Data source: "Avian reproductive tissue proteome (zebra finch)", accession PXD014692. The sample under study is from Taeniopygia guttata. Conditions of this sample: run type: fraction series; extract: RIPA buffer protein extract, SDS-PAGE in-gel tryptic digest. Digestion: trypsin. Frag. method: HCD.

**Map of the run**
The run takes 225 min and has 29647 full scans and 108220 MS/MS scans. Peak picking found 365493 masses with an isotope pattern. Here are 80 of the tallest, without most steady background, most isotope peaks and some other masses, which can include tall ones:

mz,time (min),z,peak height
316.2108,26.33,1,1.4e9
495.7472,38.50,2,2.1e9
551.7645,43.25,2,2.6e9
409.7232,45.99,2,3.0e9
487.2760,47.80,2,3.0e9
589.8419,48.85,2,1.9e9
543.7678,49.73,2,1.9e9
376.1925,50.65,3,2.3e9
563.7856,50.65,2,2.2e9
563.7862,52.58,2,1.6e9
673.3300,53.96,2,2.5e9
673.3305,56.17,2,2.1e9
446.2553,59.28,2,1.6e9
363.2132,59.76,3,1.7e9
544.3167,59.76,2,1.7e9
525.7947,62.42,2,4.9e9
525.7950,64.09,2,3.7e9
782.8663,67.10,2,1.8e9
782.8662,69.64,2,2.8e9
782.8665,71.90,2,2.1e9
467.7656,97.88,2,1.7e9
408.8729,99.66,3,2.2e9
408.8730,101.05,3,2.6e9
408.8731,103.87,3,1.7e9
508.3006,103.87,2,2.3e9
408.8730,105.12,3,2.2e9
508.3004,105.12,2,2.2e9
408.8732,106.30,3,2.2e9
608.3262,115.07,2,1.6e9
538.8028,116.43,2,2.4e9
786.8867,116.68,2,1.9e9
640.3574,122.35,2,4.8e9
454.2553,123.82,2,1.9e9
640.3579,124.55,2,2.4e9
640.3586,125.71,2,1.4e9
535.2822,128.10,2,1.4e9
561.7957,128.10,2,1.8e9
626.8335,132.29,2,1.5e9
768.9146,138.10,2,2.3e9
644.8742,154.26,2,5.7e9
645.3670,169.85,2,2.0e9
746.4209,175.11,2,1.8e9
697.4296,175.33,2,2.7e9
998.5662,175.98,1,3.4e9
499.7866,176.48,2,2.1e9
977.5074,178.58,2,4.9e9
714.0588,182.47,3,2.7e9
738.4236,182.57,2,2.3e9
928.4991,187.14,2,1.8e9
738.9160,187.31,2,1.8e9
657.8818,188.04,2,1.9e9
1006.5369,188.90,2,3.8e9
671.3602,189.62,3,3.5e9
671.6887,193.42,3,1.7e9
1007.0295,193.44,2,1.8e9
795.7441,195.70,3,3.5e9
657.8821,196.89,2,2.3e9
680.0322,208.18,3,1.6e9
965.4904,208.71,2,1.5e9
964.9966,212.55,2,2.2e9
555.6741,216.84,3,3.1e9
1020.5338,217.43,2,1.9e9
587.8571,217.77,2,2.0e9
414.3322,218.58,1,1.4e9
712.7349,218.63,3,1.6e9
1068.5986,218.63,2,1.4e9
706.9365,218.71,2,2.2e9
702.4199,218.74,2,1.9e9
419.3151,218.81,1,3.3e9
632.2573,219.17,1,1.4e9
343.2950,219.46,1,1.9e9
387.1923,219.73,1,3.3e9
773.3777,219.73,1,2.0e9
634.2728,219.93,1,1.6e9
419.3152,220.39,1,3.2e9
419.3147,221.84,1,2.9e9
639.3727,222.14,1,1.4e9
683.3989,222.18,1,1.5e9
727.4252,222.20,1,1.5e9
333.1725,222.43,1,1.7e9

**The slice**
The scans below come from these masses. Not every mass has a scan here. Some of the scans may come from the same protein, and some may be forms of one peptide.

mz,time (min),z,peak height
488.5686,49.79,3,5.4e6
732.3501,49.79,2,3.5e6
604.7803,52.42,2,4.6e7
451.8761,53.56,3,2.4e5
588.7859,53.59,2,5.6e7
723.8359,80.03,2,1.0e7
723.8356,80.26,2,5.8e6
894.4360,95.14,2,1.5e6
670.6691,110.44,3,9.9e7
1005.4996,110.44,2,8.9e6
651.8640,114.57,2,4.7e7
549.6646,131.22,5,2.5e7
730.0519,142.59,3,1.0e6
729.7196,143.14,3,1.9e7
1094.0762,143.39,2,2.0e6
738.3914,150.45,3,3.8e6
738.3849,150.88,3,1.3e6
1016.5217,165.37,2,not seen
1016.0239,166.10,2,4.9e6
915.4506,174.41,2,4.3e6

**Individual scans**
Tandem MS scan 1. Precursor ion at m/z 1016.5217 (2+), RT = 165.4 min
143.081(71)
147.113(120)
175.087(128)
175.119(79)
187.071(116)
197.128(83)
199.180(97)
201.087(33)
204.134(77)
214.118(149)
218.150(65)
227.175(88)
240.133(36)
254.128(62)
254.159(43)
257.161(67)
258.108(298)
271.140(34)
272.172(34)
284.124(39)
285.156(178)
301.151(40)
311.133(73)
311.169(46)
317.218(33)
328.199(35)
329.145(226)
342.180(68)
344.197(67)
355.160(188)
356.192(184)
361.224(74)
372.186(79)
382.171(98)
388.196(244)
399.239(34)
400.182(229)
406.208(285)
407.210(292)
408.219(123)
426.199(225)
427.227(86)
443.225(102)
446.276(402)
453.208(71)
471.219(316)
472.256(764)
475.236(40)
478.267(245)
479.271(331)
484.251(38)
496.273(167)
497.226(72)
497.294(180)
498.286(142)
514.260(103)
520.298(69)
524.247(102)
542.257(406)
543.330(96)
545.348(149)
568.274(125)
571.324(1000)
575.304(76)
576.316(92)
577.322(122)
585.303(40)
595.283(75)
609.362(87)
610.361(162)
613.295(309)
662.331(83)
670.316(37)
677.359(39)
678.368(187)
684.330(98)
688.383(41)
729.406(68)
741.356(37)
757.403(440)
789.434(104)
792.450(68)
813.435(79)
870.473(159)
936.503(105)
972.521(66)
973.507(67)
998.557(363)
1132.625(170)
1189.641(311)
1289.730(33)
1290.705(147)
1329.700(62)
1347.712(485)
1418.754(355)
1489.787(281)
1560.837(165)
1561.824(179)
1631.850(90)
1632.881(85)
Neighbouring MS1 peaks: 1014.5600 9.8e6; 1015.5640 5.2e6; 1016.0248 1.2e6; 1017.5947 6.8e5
Peaks accounted for: y1 +K = 147.113; y2 +A = 218.150; y3 +V = 317.218; y5 +EE = 575.304; y6 +L = 688.383; y7 +T = 789.434; y8 +F = 936.503; y10 +PV = 1132.625; y11 +G = 1189.641; y12 +T = 1290.705; y13 +G = 1347.712; y14 +A = 1418.754; y15 +A = 1489.787; y16 +A = 1560.837; y17 +A = 1631.850; b2 +GE = 187.071; b3 +A = 258.108; b4 +A = 329.145; b5 +A = 400.182; b6 +A = 471.219; b7 +A = 542.257; b8 +A = 613.295; b9 +A = 684.330; b10 +G = 741.356; y13-H2O = 1329.700; b4-H2O = 311.133; b5-H2O = 382.171; b6-H2O = 453.208; b7-H2O = 524.247; b8-H2O = 595.283; a4 = 301.151; a5 = 372.186; a6 = 443.225; a7 = 514.260; a8 = 585.303; AAA internal = 214.118; AAAG internal = 271.140; AAAA internal = 285.156; PVF internal = 344.197
Call: GEAAAAAAAGTGPVFTLEEVAK via the M+1 peak [confident]
Protein: Cytochrome b5 type B (LOC100219971, A0A674GLL8)

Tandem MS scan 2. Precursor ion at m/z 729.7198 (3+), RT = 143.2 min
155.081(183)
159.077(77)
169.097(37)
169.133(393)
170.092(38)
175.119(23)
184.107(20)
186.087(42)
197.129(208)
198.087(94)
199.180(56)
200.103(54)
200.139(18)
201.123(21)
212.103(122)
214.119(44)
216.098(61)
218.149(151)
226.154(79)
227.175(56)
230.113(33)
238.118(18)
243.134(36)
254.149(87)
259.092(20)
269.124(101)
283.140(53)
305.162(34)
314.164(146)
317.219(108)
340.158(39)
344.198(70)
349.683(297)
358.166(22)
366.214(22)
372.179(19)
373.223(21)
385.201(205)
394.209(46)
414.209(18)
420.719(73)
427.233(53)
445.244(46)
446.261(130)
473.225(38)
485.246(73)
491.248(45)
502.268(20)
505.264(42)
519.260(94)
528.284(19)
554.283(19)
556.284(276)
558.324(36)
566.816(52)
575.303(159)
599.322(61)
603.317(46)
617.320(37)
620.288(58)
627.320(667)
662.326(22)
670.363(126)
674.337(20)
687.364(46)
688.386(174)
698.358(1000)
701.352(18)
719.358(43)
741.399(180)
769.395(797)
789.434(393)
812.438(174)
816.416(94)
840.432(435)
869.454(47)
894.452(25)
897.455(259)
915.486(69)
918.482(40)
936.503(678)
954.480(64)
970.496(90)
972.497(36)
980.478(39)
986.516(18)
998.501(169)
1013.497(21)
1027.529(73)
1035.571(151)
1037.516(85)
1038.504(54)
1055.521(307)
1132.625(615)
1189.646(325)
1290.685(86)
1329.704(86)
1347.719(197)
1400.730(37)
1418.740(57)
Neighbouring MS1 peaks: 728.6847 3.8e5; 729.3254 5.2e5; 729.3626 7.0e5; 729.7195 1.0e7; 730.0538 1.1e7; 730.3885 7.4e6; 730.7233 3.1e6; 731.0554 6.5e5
Peaks accounted for: y2 +AK = 218.149; y3 +V = 317.219; y4 +E = 446.261; y5 +E = 575.303; y6 +L = 688.386; y7 +T = 789.434; y8 +F = 936.503; y9 +V = 1035.571; y10 +P = 1132.625; y10++ = 566.816; y11 +G = 1189.646; y12 +T = 1290.685; y13 +G = 1347.719; y14 +A = 1418.740; b4 = 414.209; b5 +A = 485.246; b6 +A = 556.284; b7 +A = 627.320; b7++ = 314.164; b8 +A = 698.358; b8++ = 349.683; b9 +A = 769.395; b9++ = 385.201; b10 +A = 840.432; b10++ = 420.719; b11 +G = 897.455; b12 +T = 998.501; b13 +G = 1055.521; y2-H2O = 200.139; y2-NH3 = 201.123; y13-H2O = 1329.704; y14-H2O = 1400.730; b7-H2O++ = 305.162; b13-H2O = 1037.516; b13-NH3 = 1038.504; b13-H2O++ = 519.260; b15-H2O++ = 617.320; a7 = 599.322; a8 = 670.363; a9 = 741.399; a10 = 812.438; a11 = 869.454; a13 = 1027.529; GP internal = 155.081; GT internal = 159.077; PV-CO internal = 169.133; PV internal = 197.129; GTG-H2O internal = 198.087; AAG internal = 200.103; AGT-H2O internal = 212.103; AAA internal = 214.119; GTG internal = 216.098; AGT internal = 230.113; LE internal = 243.134; GPV internal = 254.149; EE internal = 259.092; PVF internal = 344.198; LEE internal = 372.179; PVFT internal = 445.244; TLEE internal = 473.225; FTLE internal = 491.248; PVFTL internal = 558.324
Call: RGEAAAAAAAGTGPVFTLEEVAK [confident]
Protein: Cytochrome b5 type B (LOC100219971, A0A674GLL8)

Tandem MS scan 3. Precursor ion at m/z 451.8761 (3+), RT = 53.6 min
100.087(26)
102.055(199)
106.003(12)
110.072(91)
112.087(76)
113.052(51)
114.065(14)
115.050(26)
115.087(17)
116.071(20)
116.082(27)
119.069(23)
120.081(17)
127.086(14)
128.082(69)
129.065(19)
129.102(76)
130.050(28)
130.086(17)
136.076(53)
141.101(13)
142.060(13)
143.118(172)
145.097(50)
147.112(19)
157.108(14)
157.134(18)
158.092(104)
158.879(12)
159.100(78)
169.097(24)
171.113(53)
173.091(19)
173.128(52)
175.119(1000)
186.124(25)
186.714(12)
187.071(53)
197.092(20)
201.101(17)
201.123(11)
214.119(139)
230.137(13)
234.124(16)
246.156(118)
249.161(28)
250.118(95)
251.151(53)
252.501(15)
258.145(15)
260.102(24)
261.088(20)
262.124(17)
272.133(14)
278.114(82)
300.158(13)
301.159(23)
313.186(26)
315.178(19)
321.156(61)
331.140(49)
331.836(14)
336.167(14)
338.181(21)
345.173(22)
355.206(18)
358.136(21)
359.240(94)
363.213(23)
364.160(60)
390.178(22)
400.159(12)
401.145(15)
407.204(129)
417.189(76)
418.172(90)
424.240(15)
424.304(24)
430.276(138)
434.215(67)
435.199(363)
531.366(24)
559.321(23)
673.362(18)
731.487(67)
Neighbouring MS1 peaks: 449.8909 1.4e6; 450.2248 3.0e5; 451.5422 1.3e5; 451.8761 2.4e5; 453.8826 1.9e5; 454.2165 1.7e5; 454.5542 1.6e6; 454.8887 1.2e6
Peaks accounted for: nothing assigned
Call: no confident match

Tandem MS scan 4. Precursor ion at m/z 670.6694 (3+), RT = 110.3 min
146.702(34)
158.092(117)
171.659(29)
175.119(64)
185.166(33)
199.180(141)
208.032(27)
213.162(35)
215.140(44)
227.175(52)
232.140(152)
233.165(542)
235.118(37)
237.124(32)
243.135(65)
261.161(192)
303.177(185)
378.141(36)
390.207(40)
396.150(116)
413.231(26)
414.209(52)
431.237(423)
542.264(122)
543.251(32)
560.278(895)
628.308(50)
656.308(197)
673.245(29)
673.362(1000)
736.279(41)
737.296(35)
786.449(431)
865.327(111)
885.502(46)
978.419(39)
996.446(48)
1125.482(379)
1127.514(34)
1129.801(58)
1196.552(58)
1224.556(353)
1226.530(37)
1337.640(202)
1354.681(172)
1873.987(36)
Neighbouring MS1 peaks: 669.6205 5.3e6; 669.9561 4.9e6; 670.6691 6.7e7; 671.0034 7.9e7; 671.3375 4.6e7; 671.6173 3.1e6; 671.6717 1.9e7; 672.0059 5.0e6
Peaks accounted for: y1 +R = 175.119; y2 +G = 232.140; y3 +A = 303.177; y4 +Q = 431.237; y5 +E = 560.278; y6 +L = 673.362; y7 +L = 786.449; y8 +V = 885.502; y13 = 1354.681; b2 +FL = 261.161; b3 +E = 390.207; b5 +EH = 656.308; b9 = 996.446; b10 +E = 1125.482; b11 +V = 1224.556; b12 +L = 1337.640; y1-NH3 = 158.092; y4-NH3 = 414.209; y5-H2O = 542.264; y5-NH3 = 543.251; b9-H2O = 978.419; a2 = 233.165; a5 = 628.308; VL-CO internal = 185.166; LL-CO internal = 199.180; VL internal = 213.162; LE-CO internal = 215.140; LL internal = 227.175; HP internal = 235.118; LE internal = 243.135; EEH-H2O internal = 378.141; EEH internal = 396.150
Call: FLEEHPGGEEVLLEQAGR [confident]
Protein: Cytochrome b5 type B (LOC100219971, A0A674GLL8)

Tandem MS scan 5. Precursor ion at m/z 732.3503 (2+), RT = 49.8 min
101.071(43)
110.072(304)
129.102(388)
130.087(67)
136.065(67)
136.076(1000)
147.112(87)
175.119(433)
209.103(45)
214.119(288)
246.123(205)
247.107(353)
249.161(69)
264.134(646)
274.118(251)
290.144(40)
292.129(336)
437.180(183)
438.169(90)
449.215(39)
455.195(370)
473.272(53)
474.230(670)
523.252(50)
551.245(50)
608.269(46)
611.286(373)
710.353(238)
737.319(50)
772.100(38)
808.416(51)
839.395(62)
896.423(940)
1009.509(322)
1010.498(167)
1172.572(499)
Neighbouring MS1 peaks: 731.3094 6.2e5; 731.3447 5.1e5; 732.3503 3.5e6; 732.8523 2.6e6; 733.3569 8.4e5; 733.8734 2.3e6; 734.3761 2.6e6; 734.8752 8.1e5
Peaks accounted for: y1 +R = 175.119; y2 +D = 290.144; y4 +PS = 474.230; y5 +H = 611.286; y6 +V = 710.353; y7 +E = 839.395; y8 +G = 896.423; y9 +I = 1009.509; y10 +Y = 1172.572; b2 +QY = 292.129; b3 +Y = 455.195; b2-H2O = 274.118; b3-H2O = 437.180; b3-NH3 = 438.169; b4-NH3 = 551.245; b5-NH3 = 608.269; b6-NH3 = 737.319; a1 = 101.071; a2 = 264.134; imm(H) = 110.072; imm(Y) = 136.076
Call: QYYIGEVHPSDR [confident]
Protein: Cytochrome b5 type B (LOC100219971, A0A674GLL8)

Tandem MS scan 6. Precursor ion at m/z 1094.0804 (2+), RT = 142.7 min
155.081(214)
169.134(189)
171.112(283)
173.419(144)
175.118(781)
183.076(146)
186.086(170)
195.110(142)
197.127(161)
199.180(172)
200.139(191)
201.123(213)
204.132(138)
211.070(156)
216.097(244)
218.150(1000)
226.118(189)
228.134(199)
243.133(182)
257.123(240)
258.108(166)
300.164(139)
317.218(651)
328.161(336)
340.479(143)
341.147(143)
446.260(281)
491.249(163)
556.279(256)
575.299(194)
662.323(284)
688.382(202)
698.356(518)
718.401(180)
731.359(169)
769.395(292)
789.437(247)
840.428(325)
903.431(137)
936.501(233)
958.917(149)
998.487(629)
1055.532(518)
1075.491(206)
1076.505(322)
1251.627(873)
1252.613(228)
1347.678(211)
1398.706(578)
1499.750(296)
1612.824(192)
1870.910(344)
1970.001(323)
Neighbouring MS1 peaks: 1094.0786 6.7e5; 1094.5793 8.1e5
Same neutral mass as scan 2, in a different charge state and at about the same time. The peaks in common include scan 2's b13, y2, y3, y4, y5, y6, y7 and y8.
Peaks accounted for: y2 +AK = 218.150; y3 +V = 317.218; y4 +E = 446.260; y5 +E = 575.299; y6 +L = 688.382; y7 +T = 789.437; y8 +F = 936.501; b6 = 556.279; b8 +AA = 698.356; b9 +A = 769.395; b10 +A = 840.428; b12 +GT = 998.487; b13 +G = 1055.532; b15 +PV = 1251.627; b16 +F = 1398.706; b17 +T = 1499.750; b18 +L = 1612.824; b20 +EE = 1870.910; b21 +V = 1970.001; y2-H2O = 200.139; y2-NH3 = 201.123; b12-NH3++ = 491.249; GP internal = 155.081; PV-CO internal = 169.134; VA internal = 171.112; PV internal = 197.127; GTG internal = 216.097; LE internal = 243.133; GEA internal = 258.108
Call: RGEAAAAAAAGTGPVFTLEEVAK [fairly confident]
Protein: Cytochrome b5 type B (LOC100219971, A0A674GLL8)

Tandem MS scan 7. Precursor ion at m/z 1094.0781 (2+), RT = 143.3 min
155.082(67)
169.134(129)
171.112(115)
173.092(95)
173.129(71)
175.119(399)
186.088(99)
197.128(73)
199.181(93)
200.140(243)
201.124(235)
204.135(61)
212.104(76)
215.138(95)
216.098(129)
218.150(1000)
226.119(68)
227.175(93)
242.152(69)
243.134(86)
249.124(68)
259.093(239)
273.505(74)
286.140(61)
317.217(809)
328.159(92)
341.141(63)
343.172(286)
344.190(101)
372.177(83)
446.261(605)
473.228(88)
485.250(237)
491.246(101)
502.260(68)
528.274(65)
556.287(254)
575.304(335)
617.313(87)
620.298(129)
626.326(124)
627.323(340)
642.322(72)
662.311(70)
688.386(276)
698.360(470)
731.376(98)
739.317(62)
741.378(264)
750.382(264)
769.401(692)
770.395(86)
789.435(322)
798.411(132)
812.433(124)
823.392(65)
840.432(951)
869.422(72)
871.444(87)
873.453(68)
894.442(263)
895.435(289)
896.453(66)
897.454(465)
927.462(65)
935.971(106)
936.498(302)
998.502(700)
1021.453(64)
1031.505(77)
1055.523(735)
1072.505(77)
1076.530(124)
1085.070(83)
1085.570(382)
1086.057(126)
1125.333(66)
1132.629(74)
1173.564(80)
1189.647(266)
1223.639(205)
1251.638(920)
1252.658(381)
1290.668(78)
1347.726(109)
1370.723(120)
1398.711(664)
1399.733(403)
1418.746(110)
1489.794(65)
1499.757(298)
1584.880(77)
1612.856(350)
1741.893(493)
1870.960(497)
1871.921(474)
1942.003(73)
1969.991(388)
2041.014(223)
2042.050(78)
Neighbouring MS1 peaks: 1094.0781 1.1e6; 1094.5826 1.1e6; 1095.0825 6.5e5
The same neutral mass as scan 2, at another charge and at about the same time. Shared peaks include that scan's y6, y7, y8, y10, y11, y12, y13 and y14.
Peaks accounted for: y2 +AK = 218.150; y3 +V = 317.217; y4 +E = 446.261; y5 +E = 575.304; y6 +L = 688.386; y7 +T = 789.435; y8 +F = 936.498; y10 +PV = 1132.629; y11 +G = 1189.647; y12 +T = 1290.668; y13 +G = 1347.726; y14 +A = 1418.746; y15 +A = 1489.794; b3 +RGE = 343.172; b5 +AA = 485.250; b6 +A = 556.287; b7 +A = 627.323; b8 +A = 698.360; b9 +A = 769.401; b10 +A = 840.432; b11 +G = 897.454; b12 +T = 998.502; b13 +G = 1055.523; b13++ = 528.274; b15 +PV = 1251.638; b15++ = 626.326; b16 +F = 1398.711; b17 +T = 1499.757; b17++ = 750.382; b18 +L = 1612.856; b19 +E = 1741.893; b19++ = 871.444; b20 +E = 1870.960; b20++ = 935.971; b21 +V = 1969.991; b22 +A = 2041.014; y2-H2O = 200.140; y2-NH3 = 201.124; b10-NH3 = 823.392; b12-NH3++ = 491.246; b15-H2O++ = 617.313; b17-H2O++ = 741.378; b18-NH3++ = 798.411; b20-NH3++ = 927.462; a10 = 812.433; a16 = 1370.723; a21 = 1942.003; prec-H2O++ = 1085.070; prec-NH3++ = 1085.570; GP internal = 155.082; PV-CO internal = 169.134; VA internal = 171.112; PV internal = 197.128; TL internal = 215.138; GTG internal = 216.098; LE internal = 243.134; FT internal = 249.124; EE internal = 259.093; LEE internal = 372.177; TLEE internal = 473.228
Call: RGEAAAAAAAGTGPVFTLEEVAK [confident]
Protein: Cytochrome b5 type B (LOC100219971, A0A674GLL8)

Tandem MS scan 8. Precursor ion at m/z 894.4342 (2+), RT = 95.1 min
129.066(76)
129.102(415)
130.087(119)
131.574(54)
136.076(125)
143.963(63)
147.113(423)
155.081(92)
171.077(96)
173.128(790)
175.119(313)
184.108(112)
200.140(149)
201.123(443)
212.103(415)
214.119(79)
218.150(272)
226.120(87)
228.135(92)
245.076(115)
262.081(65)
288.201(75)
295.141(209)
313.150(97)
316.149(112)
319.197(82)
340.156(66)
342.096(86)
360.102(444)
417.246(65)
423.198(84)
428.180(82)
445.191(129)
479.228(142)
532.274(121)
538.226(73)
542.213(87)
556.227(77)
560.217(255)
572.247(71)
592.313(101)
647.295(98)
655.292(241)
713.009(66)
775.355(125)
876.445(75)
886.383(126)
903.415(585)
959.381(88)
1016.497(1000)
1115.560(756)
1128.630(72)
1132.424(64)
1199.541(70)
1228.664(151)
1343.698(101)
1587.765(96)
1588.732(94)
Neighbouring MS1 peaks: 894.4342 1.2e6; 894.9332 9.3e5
Peaks accounted for: y1 +R = 175.119; y2 +I = 288.201; y3 +E = 417.246; y4 +D = 532.274; y5 +D = 647.295; y6 +Q = 775.355; y7 +Q = 903.415; y8 +I = 1016.497; y9 +V = 1115.560; y10 +I = 1228.664; y11 +D = 1343.698; y13 +DE = 1587.765; b2 +TV = 201.123; b3 +D = 316.149; b4 +E = 445.191; b5 +D = 560.217; y7-NH3 = 886.383; b5-H2O = 542.213; b6-H2O = 655.292; a2 = 173.128; DE internal = 245.076; DED internal = 360.102
Call: TVDEDIVIQQDDEIR [confident]
Protein: DNA-directed RNA polymerase subunit (A0A674GIZ5)

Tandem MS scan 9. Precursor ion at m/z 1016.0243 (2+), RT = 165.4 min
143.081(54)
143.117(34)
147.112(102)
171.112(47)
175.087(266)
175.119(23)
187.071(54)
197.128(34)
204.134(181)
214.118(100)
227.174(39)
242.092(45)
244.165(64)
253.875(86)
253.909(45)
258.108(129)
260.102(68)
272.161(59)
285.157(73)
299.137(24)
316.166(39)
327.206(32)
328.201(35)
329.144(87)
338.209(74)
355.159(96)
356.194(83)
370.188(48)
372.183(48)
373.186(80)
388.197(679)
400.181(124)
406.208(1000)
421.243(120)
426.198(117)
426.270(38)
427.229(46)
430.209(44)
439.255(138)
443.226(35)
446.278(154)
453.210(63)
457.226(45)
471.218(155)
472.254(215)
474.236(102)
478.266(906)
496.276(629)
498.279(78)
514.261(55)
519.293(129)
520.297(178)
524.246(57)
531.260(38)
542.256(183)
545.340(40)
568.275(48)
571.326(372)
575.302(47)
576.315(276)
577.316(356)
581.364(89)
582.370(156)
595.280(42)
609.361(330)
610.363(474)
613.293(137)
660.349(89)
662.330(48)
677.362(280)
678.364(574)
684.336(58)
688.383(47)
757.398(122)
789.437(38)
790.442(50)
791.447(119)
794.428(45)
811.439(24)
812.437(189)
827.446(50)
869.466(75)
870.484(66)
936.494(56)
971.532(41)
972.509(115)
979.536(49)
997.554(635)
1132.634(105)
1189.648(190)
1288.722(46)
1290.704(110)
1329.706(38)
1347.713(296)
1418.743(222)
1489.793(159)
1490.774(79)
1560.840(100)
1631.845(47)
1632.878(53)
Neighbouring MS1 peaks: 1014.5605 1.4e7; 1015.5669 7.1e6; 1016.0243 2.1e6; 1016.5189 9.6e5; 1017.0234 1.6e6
Relative to scan 2, the neutral mass is about 156.10 Da lighter. Recurring here: that scan's y6, y7, y8, y10, y11, y12, y13 and y14. Shifted by that mass: scan 2's b4 to 258.108 (b3 here), b5 to 329.144 (b4 here), b6 to 400.181 (b5 here), b7 to 471.218 (b6 here), b8 to 542.256 (b7 here).
Peaks accounted for: y1 +K = 147.112; y5 = 575.302; y6 +L = 688.383; y7 +T = 789.437; y8 +F = 936.494; y10 +PV = 1132.634; y11 +G = 1189.648; y12 +T = 1290.704; y13 +G = 1347.713; y14 +A = 1418.743; y15 +A = 1489.793; y16 +A = 1560.840; y17 +A = 1631.845; b2 +GE = 187.071; b3 +A = 258.108; b4 +A = 329.144; b5 +A = 400.181; b6 +A = 471.218; b7 +A = 542.256; b8 +A = 613.293; b9 +A = 684.336; y13-H2O = 1329.706; b6-H2O = 453.210; b7-H2O = 524.246; b8-H2O = 595.280; a6 = 443.226; a7 = 514.261
Call: GEAAAAAAAGTGPVFTLEEVAK [confident]
Protein: Cytochrome b5 type B (LOC100219971, A0A674GLL8)

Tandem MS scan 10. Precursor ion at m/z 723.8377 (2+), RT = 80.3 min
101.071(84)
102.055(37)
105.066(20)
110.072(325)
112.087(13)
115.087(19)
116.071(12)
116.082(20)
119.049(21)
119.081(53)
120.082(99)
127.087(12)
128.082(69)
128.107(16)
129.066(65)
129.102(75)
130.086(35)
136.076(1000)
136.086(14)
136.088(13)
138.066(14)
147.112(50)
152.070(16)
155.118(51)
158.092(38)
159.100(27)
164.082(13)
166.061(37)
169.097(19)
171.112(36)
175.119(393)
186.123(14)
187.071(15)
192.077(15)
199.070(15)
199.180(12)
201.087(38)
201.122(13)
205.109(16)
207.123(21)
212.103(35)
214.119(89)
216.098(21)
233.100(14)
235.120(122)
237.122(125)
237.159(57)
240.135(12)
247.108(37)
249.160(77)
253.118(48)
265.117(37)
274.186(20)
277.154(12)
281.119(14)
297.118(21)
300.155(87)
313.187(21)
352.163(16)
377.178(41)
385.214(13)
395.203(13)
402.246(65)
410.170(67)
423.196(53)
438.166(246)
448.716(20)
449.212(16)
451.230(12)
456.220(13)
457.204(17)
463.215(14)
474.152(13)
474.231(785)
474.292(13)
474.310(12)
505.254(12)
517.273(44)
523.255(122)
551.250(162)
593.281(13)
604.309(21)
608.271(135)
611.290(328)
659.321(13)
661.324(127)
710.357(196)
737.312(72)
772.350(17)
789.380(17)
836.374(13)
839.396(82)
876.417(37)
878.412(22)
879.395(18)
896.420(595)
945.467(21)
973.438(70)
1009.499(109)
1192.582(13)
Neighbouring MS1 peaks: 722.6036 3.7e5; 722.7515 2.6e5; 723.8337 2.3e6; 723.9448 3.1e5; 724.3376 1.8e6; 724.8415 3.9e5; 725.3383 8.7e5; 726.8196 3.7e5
Against scan 5, the neutral mass is about 17.03 Da lighter. Shared peaks include scan 5's y1, y4, y5, y6, y7, y8 and y9. Moved by the same mass: scan 5's b3 to 438.166.
Peaks accounted for: y1 +R = 175.119; y3 +SD = 377.178; y4 +P = 474.231; y5 +H = 611.290; y6 +V = 710.357; y7 +E = 839.396; y8 +G = 896.420; y8++ = 448.716; y9 +I = 1009.499; y9++ = 505.254; b3 +(pyro)-QYY = 438.166; b4 +I = 551.250; b5 +G = 608.271; b6 +E = 737.312; b7 +V = 836.374; b8 +H = 973.438; y1-NH3 = 158.092; y4-H2O = 456.220; y4-NH3 = 457.204; y5-H2O = 593.281; y8-H2O = 878.412; y8-NH3 = 879.395; y11-H2O++ = 659.321; a2 = 247.108; a3 = 410.170; a4 = 523.255; IG internal = 171.112; GE internal = 187.071; HP-CO internal = 207.123; HP internal = 235.120; YI-CO internal = 249.160; YI internal = 277.154; IGE internal = 300.155; GEVH internal = 423.196; YIGE internal = 463.215; imm(Q) = 101.071; imm(E) = 102.055; imm(H) = 110.072; imm(R-NH3) = 112.087; imm(Y) = 136.076
Call: (pyro)-QYYIGEVHPSDR [confident]
Protein: Cytochrome b5 type B (LOC100219971, A0A674GLL8)

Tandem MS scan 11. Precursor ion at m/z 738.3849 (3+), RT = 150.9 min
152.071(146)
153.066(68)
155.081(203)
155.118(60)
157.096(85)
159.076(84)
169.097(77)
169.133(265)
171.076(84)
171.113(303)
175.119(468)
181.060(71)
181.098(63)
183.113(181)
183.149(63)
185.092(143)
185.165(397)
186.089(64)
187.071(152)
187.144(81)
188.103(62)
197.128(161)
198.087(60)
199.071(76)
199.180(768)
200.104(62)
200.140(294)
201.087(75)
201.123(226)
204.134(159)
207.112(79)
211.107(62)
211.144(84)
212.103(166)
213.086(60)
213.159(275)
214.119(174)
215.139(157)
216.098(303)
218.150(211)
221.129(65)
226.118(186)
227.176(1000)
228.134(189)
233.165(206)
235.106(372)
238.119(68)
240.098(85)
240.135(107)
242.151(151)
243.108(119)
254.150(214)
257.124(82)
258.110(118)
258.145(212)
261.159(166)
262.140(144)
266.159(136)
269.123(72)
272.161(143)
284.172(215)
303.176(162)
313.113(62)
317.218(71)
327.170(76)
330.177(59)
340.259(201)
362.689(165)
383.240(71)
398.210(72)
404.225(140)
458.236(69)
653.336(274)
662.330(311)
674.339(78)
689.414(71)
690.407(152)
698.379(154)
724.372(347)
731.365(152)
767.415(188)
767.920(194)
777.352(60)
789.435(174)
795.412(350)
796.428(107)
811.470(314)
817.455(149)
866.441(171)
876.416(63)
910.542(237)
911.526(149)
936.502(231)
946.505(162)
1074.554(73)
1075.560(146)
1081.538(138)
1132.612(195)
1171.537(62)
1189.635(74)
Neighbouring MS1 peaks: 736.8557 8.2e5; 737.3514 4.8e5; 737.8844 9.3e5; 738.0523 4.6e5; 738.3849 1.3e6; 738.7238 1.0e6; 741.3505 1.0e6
Peaks accounted for: nothing assigned
Call: no peptide assigned

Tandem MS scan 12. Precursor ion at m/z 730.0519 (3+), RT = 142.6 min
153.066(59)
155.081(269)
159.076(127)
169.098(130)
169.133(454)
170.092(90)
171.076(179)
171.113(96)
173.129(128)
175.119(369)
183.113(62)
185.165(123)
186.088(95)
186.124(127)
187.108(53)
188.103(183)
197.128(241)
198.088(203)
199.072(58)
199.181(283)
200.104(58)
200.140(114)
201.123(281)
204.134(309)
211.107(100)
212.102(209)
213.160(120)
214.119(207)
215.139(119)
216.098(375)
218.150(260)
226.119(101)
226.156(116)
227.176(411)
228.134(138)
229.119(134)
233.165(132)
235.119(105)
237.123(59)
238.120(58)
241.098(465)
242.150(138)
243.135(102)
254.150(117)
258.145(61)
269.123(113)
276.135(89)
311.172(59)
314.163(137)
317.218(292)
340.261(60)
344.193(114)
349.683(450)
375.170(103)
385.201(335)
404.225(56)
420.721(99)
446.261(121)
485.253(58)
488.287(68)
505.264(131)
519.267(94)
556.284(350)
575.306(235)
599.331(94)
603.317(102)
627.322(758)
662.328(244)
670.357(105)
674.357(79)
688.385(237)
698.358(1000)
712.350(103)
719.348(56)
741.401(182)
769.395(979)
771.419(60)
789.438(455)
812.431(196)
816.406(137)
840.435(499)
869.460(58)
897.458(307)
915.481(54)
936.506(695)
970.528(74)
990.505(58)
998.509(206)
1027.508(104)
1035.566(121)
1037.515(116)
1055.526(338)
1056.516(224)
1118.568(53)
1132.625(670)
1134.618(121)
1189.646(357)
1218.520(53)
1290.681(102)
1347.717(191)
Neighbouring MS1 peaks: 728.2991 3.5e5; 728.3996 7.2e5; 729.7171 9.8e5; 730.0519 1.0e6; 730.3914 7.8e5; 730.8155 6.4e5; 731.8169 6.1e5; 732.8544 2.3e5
Peaks accounted for: y2 +AK = 218.150; y3 +V = 317.218; y4 +E = 446.261; y5 +E = 575.306; y6 +L = 688.385; y7 +T = 789.438; y8 +F = 936.506; y9 +V = 1035.566; y10 +P = 1132.625; y11 +G = 1189.646; y12 +T = 1290.681; y13 +G = 1347.717; y13++ = 674.357; b5 = 485.253; b6 +A = 556.284; b7 +A = 627.322; b7++ = 314.163; b8 +A = 698.358; b8++ = 349.683; b9 +A = 769.395; b9++ = 385.201; b10 +A = 840.435; b10++ = 420.721; b11 +G = 897.458; b12 +T = 998.509; b13 +G = 1055.526; y2-H2O = 200.140; y2-NH3 = 201.123; y7-H2O = 771.419; b13-H2O = 1037.515; b13-H2O++ = 519.267; a7 = 599.331; a9 = 741.401; a11 = 869.460; GP internal = 155.081; GT internal = 159.076; PV-CO internal = 169.133; VA internal = 171.113; PV internal = 197.128; GTG-H2O internal = 198.088; AAG internal = 200.104; EV-H2O internal = 211.107; AAA internal = 214.119; TL internal = 215.139; GTG internal = 216.098; EV internal = 229.119; LE internal = 243.135; GPV internal = 254.150
Call: RGEAAAAAAAGTGPVFTLEEVAK via the M+1 peak [confident]
Protein: Cytochrome b5 type B (LOC100219971, A0A674GLL8)

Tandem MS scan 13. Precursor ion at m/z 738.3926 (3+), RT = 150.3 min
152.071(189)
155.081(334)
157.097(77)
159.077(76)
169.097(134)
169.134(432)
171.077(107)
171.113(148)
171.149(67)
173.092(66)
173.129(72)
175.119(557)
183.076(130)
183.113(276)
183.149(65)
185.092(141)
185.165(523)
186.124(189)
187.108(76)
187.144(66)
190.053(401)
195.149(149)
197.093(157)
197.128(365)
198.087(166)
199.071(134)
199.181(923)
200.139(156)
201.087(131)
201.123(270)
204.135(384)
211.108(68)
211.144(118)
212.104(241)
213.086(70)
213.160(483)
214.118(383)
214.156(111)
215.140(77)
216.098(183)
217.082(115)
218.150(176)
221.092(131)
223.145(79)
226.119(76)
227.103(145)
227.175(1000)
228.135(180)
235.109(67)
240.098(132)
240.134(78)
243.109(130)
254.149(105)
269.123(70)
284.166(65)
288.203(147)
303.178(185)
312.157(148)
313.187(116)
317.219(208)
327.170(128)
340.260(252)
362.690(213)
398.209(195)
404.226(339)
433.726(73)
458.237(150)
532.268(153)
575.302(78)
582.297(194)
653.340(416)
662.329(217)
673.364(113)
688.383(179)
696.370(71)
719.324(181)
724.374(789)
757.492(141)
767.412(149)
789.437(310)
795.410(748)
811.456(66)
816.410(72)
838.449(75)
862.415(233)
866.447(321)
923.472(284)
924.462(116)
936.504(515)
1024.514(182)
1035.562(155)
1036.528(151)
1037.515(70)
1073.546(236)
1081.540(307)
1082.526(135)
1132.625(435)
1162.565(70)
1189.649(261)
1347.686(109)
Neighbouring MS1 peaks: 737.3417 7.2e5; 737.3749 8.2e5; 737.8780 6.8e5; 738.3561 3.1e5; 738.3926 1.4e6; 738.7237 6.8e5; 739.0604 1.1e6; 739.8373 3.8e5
Compared with scan 6, the neutral mass is about 26.01 Da heavier. The peaks in common include scan 6's y2, y3, y5, y6, y7 and y8. Moved by the same mass: that scan's b6 to 582.297, b8 to 724.374, b9 to 795.410, b10 to 866.447, b12 to 1024.514.
Peaks accounted for: y2 +AK = 218.150; y3 +V = 317.219; y5 +EE = 575.302; y6 +L = 688.383; y7 +T = 789.437; y8 +F = 936.504; y9 +V = 1035.562; y10 +P = 1132.625; y11 +G = 1189.649; b6 = 582.297; b7 +A = 653.340; b7++ = 327.170; b8 +A = 724.374; b8++ = 362.690; b9 +A = 795.410; b9++ = 398.209; b10 +A = 866.447; b10++ = 433.726; b11 +G = 923.472; b12 +T = 1024.514; b13 +G = 1081.540; y2-H2O = 200.139; y2-NH3 = 201.123; b4-NH3++ = 212.104; b13-H2O++ = 532.268; a9 = 767.412; a10 = 838.449; GTG-H2O internal = 198.087; AAA internal = 214.118; GTG internal = 216.098; GPV internal = 254.149
Call: (+26)-RGEAAAAAAAGTGPVFTLEEVAK [tentative]
Protein: Cytochrome b5 type B (LOC100219971, A0A674GLL8), if the peptide is right

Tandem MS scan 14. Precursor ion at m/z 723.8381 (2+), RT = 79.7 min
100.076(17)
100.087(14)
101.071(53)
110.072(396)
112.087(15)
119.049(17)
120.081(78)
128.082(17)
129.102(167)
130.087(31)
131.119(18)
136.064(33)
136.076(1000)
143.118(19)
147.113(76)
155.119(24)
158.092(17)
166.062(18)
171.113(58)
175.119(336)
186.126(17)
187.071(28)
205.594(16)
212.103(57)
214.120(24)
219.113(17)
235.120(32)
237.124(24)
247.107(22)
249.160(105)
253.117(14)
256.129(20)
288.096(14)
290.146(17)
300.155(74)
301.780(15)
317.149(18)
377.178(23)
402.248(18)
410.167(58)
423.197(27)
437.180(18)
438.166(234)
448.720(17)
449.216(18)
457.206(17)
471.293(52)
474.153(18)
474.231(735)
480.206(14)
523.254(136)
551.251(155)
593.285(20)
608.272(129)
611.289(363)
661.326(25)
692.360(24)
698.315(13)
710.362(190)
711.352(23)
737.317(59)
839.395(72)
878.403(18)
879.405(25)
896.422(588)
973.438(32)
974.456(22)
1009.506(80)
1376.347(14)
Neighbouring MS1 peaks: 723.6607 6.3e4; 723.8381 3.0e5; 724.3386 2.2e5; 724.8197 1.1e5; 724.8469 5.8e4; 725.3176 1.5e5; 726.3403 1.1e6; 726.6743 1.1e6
Same precursor as scan 10. Recurring here: scan 10's y1, y3, y4, y5, y6, y7, y8 and y9.
Peaks accounted for: y1 +R = 175.119; y2 +D = 290.146; y3 +S = 377.178; y4 +P = 474.231; y5 +H = 611.289; y6 +V = 710.362; y7 +E = 839.395; y8 +G = 896.422; y9 +I = 1009.506; b3 +(pyro)-QYY = 438.166; b4 +I = 551.251; b5 +G = 608.272; b6 +E = 737.317; b8 +VH = 973.438; y1-NH3 = 158.092; y4-NH3 = 457.206; y5-H2O = 593.285; a2 = 247.107; a3 = 410.167; a4 = 523.254; IG-CO internal = 143.118; IG internal = 171.113; GE internal = 187.071; HP internal = 235.120; IGE internal = 300.155; GEVH internal = 423.197; HPSD internal = 437.180; imm(Q) = 101.071; imm(H) = 110.072; imm(R-NH3) = 112.087; imm(Y) = 136.076
Call: (pyro)-QYYIGEVHPSDR [confident]
Protein: Cytochrome b5 type B (LOC100219971, A0A674GLL8)

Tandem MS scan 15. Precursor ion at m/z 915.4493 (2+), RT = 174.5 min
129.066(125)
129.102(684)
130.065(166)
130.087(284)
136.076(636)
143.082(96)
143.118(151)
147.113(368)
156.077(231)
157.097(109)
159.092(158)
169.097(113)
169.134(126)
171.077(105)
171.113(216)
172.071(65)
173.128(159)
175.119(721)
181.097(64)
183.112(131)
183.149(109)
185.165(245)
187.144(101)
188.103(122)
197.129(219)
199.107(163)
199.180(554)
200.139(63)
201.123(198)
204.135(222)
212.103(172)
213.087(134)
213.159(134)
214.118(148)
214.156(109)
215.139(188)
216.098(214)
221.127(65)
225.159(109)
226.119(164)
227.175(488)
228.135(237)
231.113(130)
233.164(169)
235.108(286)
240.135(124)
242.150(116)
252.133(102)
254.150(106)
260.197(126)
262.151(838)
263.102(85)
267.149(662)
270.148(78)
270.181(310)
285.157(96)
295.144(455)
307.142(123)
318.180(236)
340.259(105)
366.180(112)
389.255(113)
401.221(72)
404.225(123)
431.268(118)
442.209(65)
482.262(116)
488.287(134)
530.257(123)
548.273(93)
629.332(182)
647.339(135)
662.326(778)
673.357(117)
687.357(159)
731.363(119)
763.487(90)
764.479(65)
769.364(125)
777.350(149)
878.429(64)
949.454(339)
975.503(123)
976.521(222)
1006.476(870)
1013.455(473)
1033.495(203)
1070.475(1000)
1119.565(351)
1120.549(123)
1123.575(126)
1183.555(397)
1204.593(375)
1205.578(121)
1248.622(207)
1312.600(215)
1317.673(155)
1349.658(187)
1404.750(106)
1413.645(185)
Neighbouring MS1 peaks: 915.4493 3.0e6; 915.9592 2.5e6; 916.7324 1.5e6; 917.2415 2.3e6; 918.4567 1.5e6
Peaks accounted for: y1 +R = 175.119; y2 +S = 262.151; y6 = 769.364; y8 +PM(ox) = 1013.455; y9 +G = 1070.475; y10 +I = 1183.555; y11 +E = 1312.600; y12 +T = 1413.645; b2 +VG = 157.097; b3 +L = 270.181; b6 +FTE = 647.339; y8-CH4SO = 949.454; y9-CH4SO = 1006.476; y10-CH4SO = 1119.565; y12-CH4SO = 1349.658; b6-H2O = 629.332; a2 = 129.102; GLF internal = 318.180
Call: VGLFTEIGPM(ox)SC(cam)FISR [confident]
Protein: DNA-directed RNA polymerase subunit (A0A674GIZ5)

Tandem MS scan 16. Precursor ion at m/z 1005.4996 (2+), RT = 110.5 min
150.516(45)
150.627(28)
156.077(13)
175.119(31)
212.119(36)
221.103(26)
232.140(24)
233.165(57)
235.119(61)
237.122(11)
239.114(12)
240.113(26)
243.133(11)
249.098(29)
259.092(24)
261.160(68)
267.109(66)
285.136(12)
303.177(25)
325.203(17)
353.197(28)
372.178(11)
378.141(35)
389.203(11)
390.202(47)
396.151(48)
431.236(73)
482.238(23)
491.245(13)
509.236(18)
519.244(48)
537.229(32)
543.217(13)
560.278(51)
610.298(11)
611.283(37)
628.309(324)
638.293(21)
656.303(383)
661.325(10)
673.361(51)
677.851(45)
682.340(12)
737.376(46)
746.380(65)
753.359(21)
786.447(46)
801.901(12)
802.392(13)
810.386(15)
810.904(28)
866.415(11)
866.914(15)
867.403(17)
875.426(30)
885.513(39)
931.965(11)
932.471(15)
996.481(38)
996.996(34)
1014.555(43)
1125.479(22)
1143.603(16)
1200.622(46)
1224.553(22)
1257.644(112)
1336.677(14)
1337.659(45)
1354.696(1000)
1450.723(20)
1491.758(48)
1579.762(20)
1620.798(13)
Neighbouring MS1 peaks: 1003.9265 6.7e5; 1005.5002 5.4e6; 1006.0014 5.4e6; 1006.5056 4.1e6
The same neutral mass as scan 4, at another charge and at about the same time. The peaks in common include scan 4's y2, y3, y4, y5, y6, y7, y8 and y13.
Peaks accounted for: y1 +R = 175.119; y2 +G = 232.140; y3 +A = 303.177; y4 +Q = 431.236; y5 +E = 560.278; y6 +L = 673.361; y7 +L = 786.447; y8 +V = 885.513; y9 +E = 1014.555; y10 +E = 1143.603; y11 +G = 1200.622; y12 +G = 1257.644; y13 +P = 1354.696; y13++ = 677.851; y14 +H = 1491.758; y14++ = 746.380; y15 +E = 1620.798; y15++ = 810.904; y16++ +E = 875.426; y17++ +L = 931.965; b2 +FL = 261.160; b3 +E = 390.202; b4 +E = 519.244; b5 +H = 656.303; b6 +P = 753.359; b7 +G = 810.386; b8 +G = 867.403; b10 +EE = 1125.479; b11 +V = 1224.553; b13 +LL = 1450.723; b14 +E = 1579.762; y13-H2O = 1336.677; y14-H2O++ = 737.376; y15-H2O++ = 801.901; y15-NH3++ = 802.392; y16-H2O++ = 866.415; y16-NH3++ = 866.914; b5-H2O = 638.293; a2 = 233.165; a5 = 628.309; HP internal = 235.119; EH-CO internal = 239.114; LE internal = 243.133; EH-H2O internal = 249.098; EE internal = 259.092; EH internal = 267.109; LEE internal = 372.178; EEH-H2O internal = 378.141; EEH internal = 396.151; LEEH internal = 509.236; y17++ isotope = 932.471
Call: FLEEHPGGEEVLLEQAGR [confident]
Protein: Cytochrome b5 type B (LOC100219971, A0A674GLL8)

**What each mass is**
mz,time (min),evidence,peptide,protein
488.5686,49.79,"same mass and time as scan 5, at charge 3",QYYIGEVHPSDR,Cytochrome b5 type B (A0A674GLL8)
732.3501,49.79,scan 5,QYYIGEVHPSDR,Cytochrome b5 type B (A0A674GLL8)
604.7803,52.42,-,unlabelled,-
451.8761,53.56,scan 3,unlabelled,-
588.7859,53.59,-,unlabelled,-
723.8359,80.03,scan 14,(pyro)-QYYIGEVHPSDR,Cytochrome b5 type B (A0A674GLL8)
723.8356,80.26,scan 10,(pyro)-QYYIGEVHPSDR,Cytochrome b5 type B (A0A674GLL8)
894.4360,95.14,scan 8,TVDEDIVIQQDDEIR,DNA-directed RNA polymerase subunit (A0A674GIZ5)
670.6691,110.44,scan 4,FLEEHPGGEEVLLEQAGR,Cytochrome b5 type B (A0A674GLL8)
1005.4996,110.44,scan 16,FLEEHPGGEEVLLEQAGR,Cytochrome b5 type B (A0A674GLL8)
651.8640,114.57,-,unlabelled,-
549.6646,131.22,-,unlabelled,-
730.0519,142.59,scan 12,RGEAAAAAAAGTGPVFTLEEVAK via the M+1 peak,Cytochrome b5 type B (A0A674GLL8)
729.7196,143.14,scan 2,RGEAAAAAAAGTGPVFTLEEVAK,Cytochrome b5 type B (A0A674GLL8)
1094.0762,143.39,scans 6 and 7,RGEAAAAAAAGTGPVFTLEEVAK,Cytochrome b5 type B (A0A674GLL8)
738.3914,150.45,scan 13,(+26)-RGEAAAAAAAGTGPVFTLEEVAK (uncertain),"Cytochrome b5 type B (A0A674GLL8), if the peptide is right"
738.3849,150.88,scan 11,unlabelled,-
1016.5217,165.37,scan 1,GEAAAAAAAGTGPVFTLEEVAK via the M+1 peak,Cytochrome b5 type B (A0A674GLL8)
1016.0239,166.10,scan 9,GEAAAAAAAGTGPVFTLEEVAK,Cytochrome b5 type B (A0A674GLL8)
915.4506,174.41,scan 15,VGLFTEIGPM(ox)SC(cam)FISR,DNA-directed RNA polymerase subunit (A0A674GIZ5)

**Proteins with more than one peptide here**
- Scans 1, 2, 4, 5, 6, 7, 9, 10, 12, 14 and 16: 4 peptides of Cytochrome b5 type B (LOC100219971, A0A674GLL8). These scans cover residues 6-28, 49-66 and 87-98 of its 144 residues. Scan 13 may belong here too.
- Scans 8 and 15: 2 peptides of DNA-directed RNA polymerase subunit (A0A674GIZ5). These scans cover residues 95-110 and 208-222 of its 250 residues.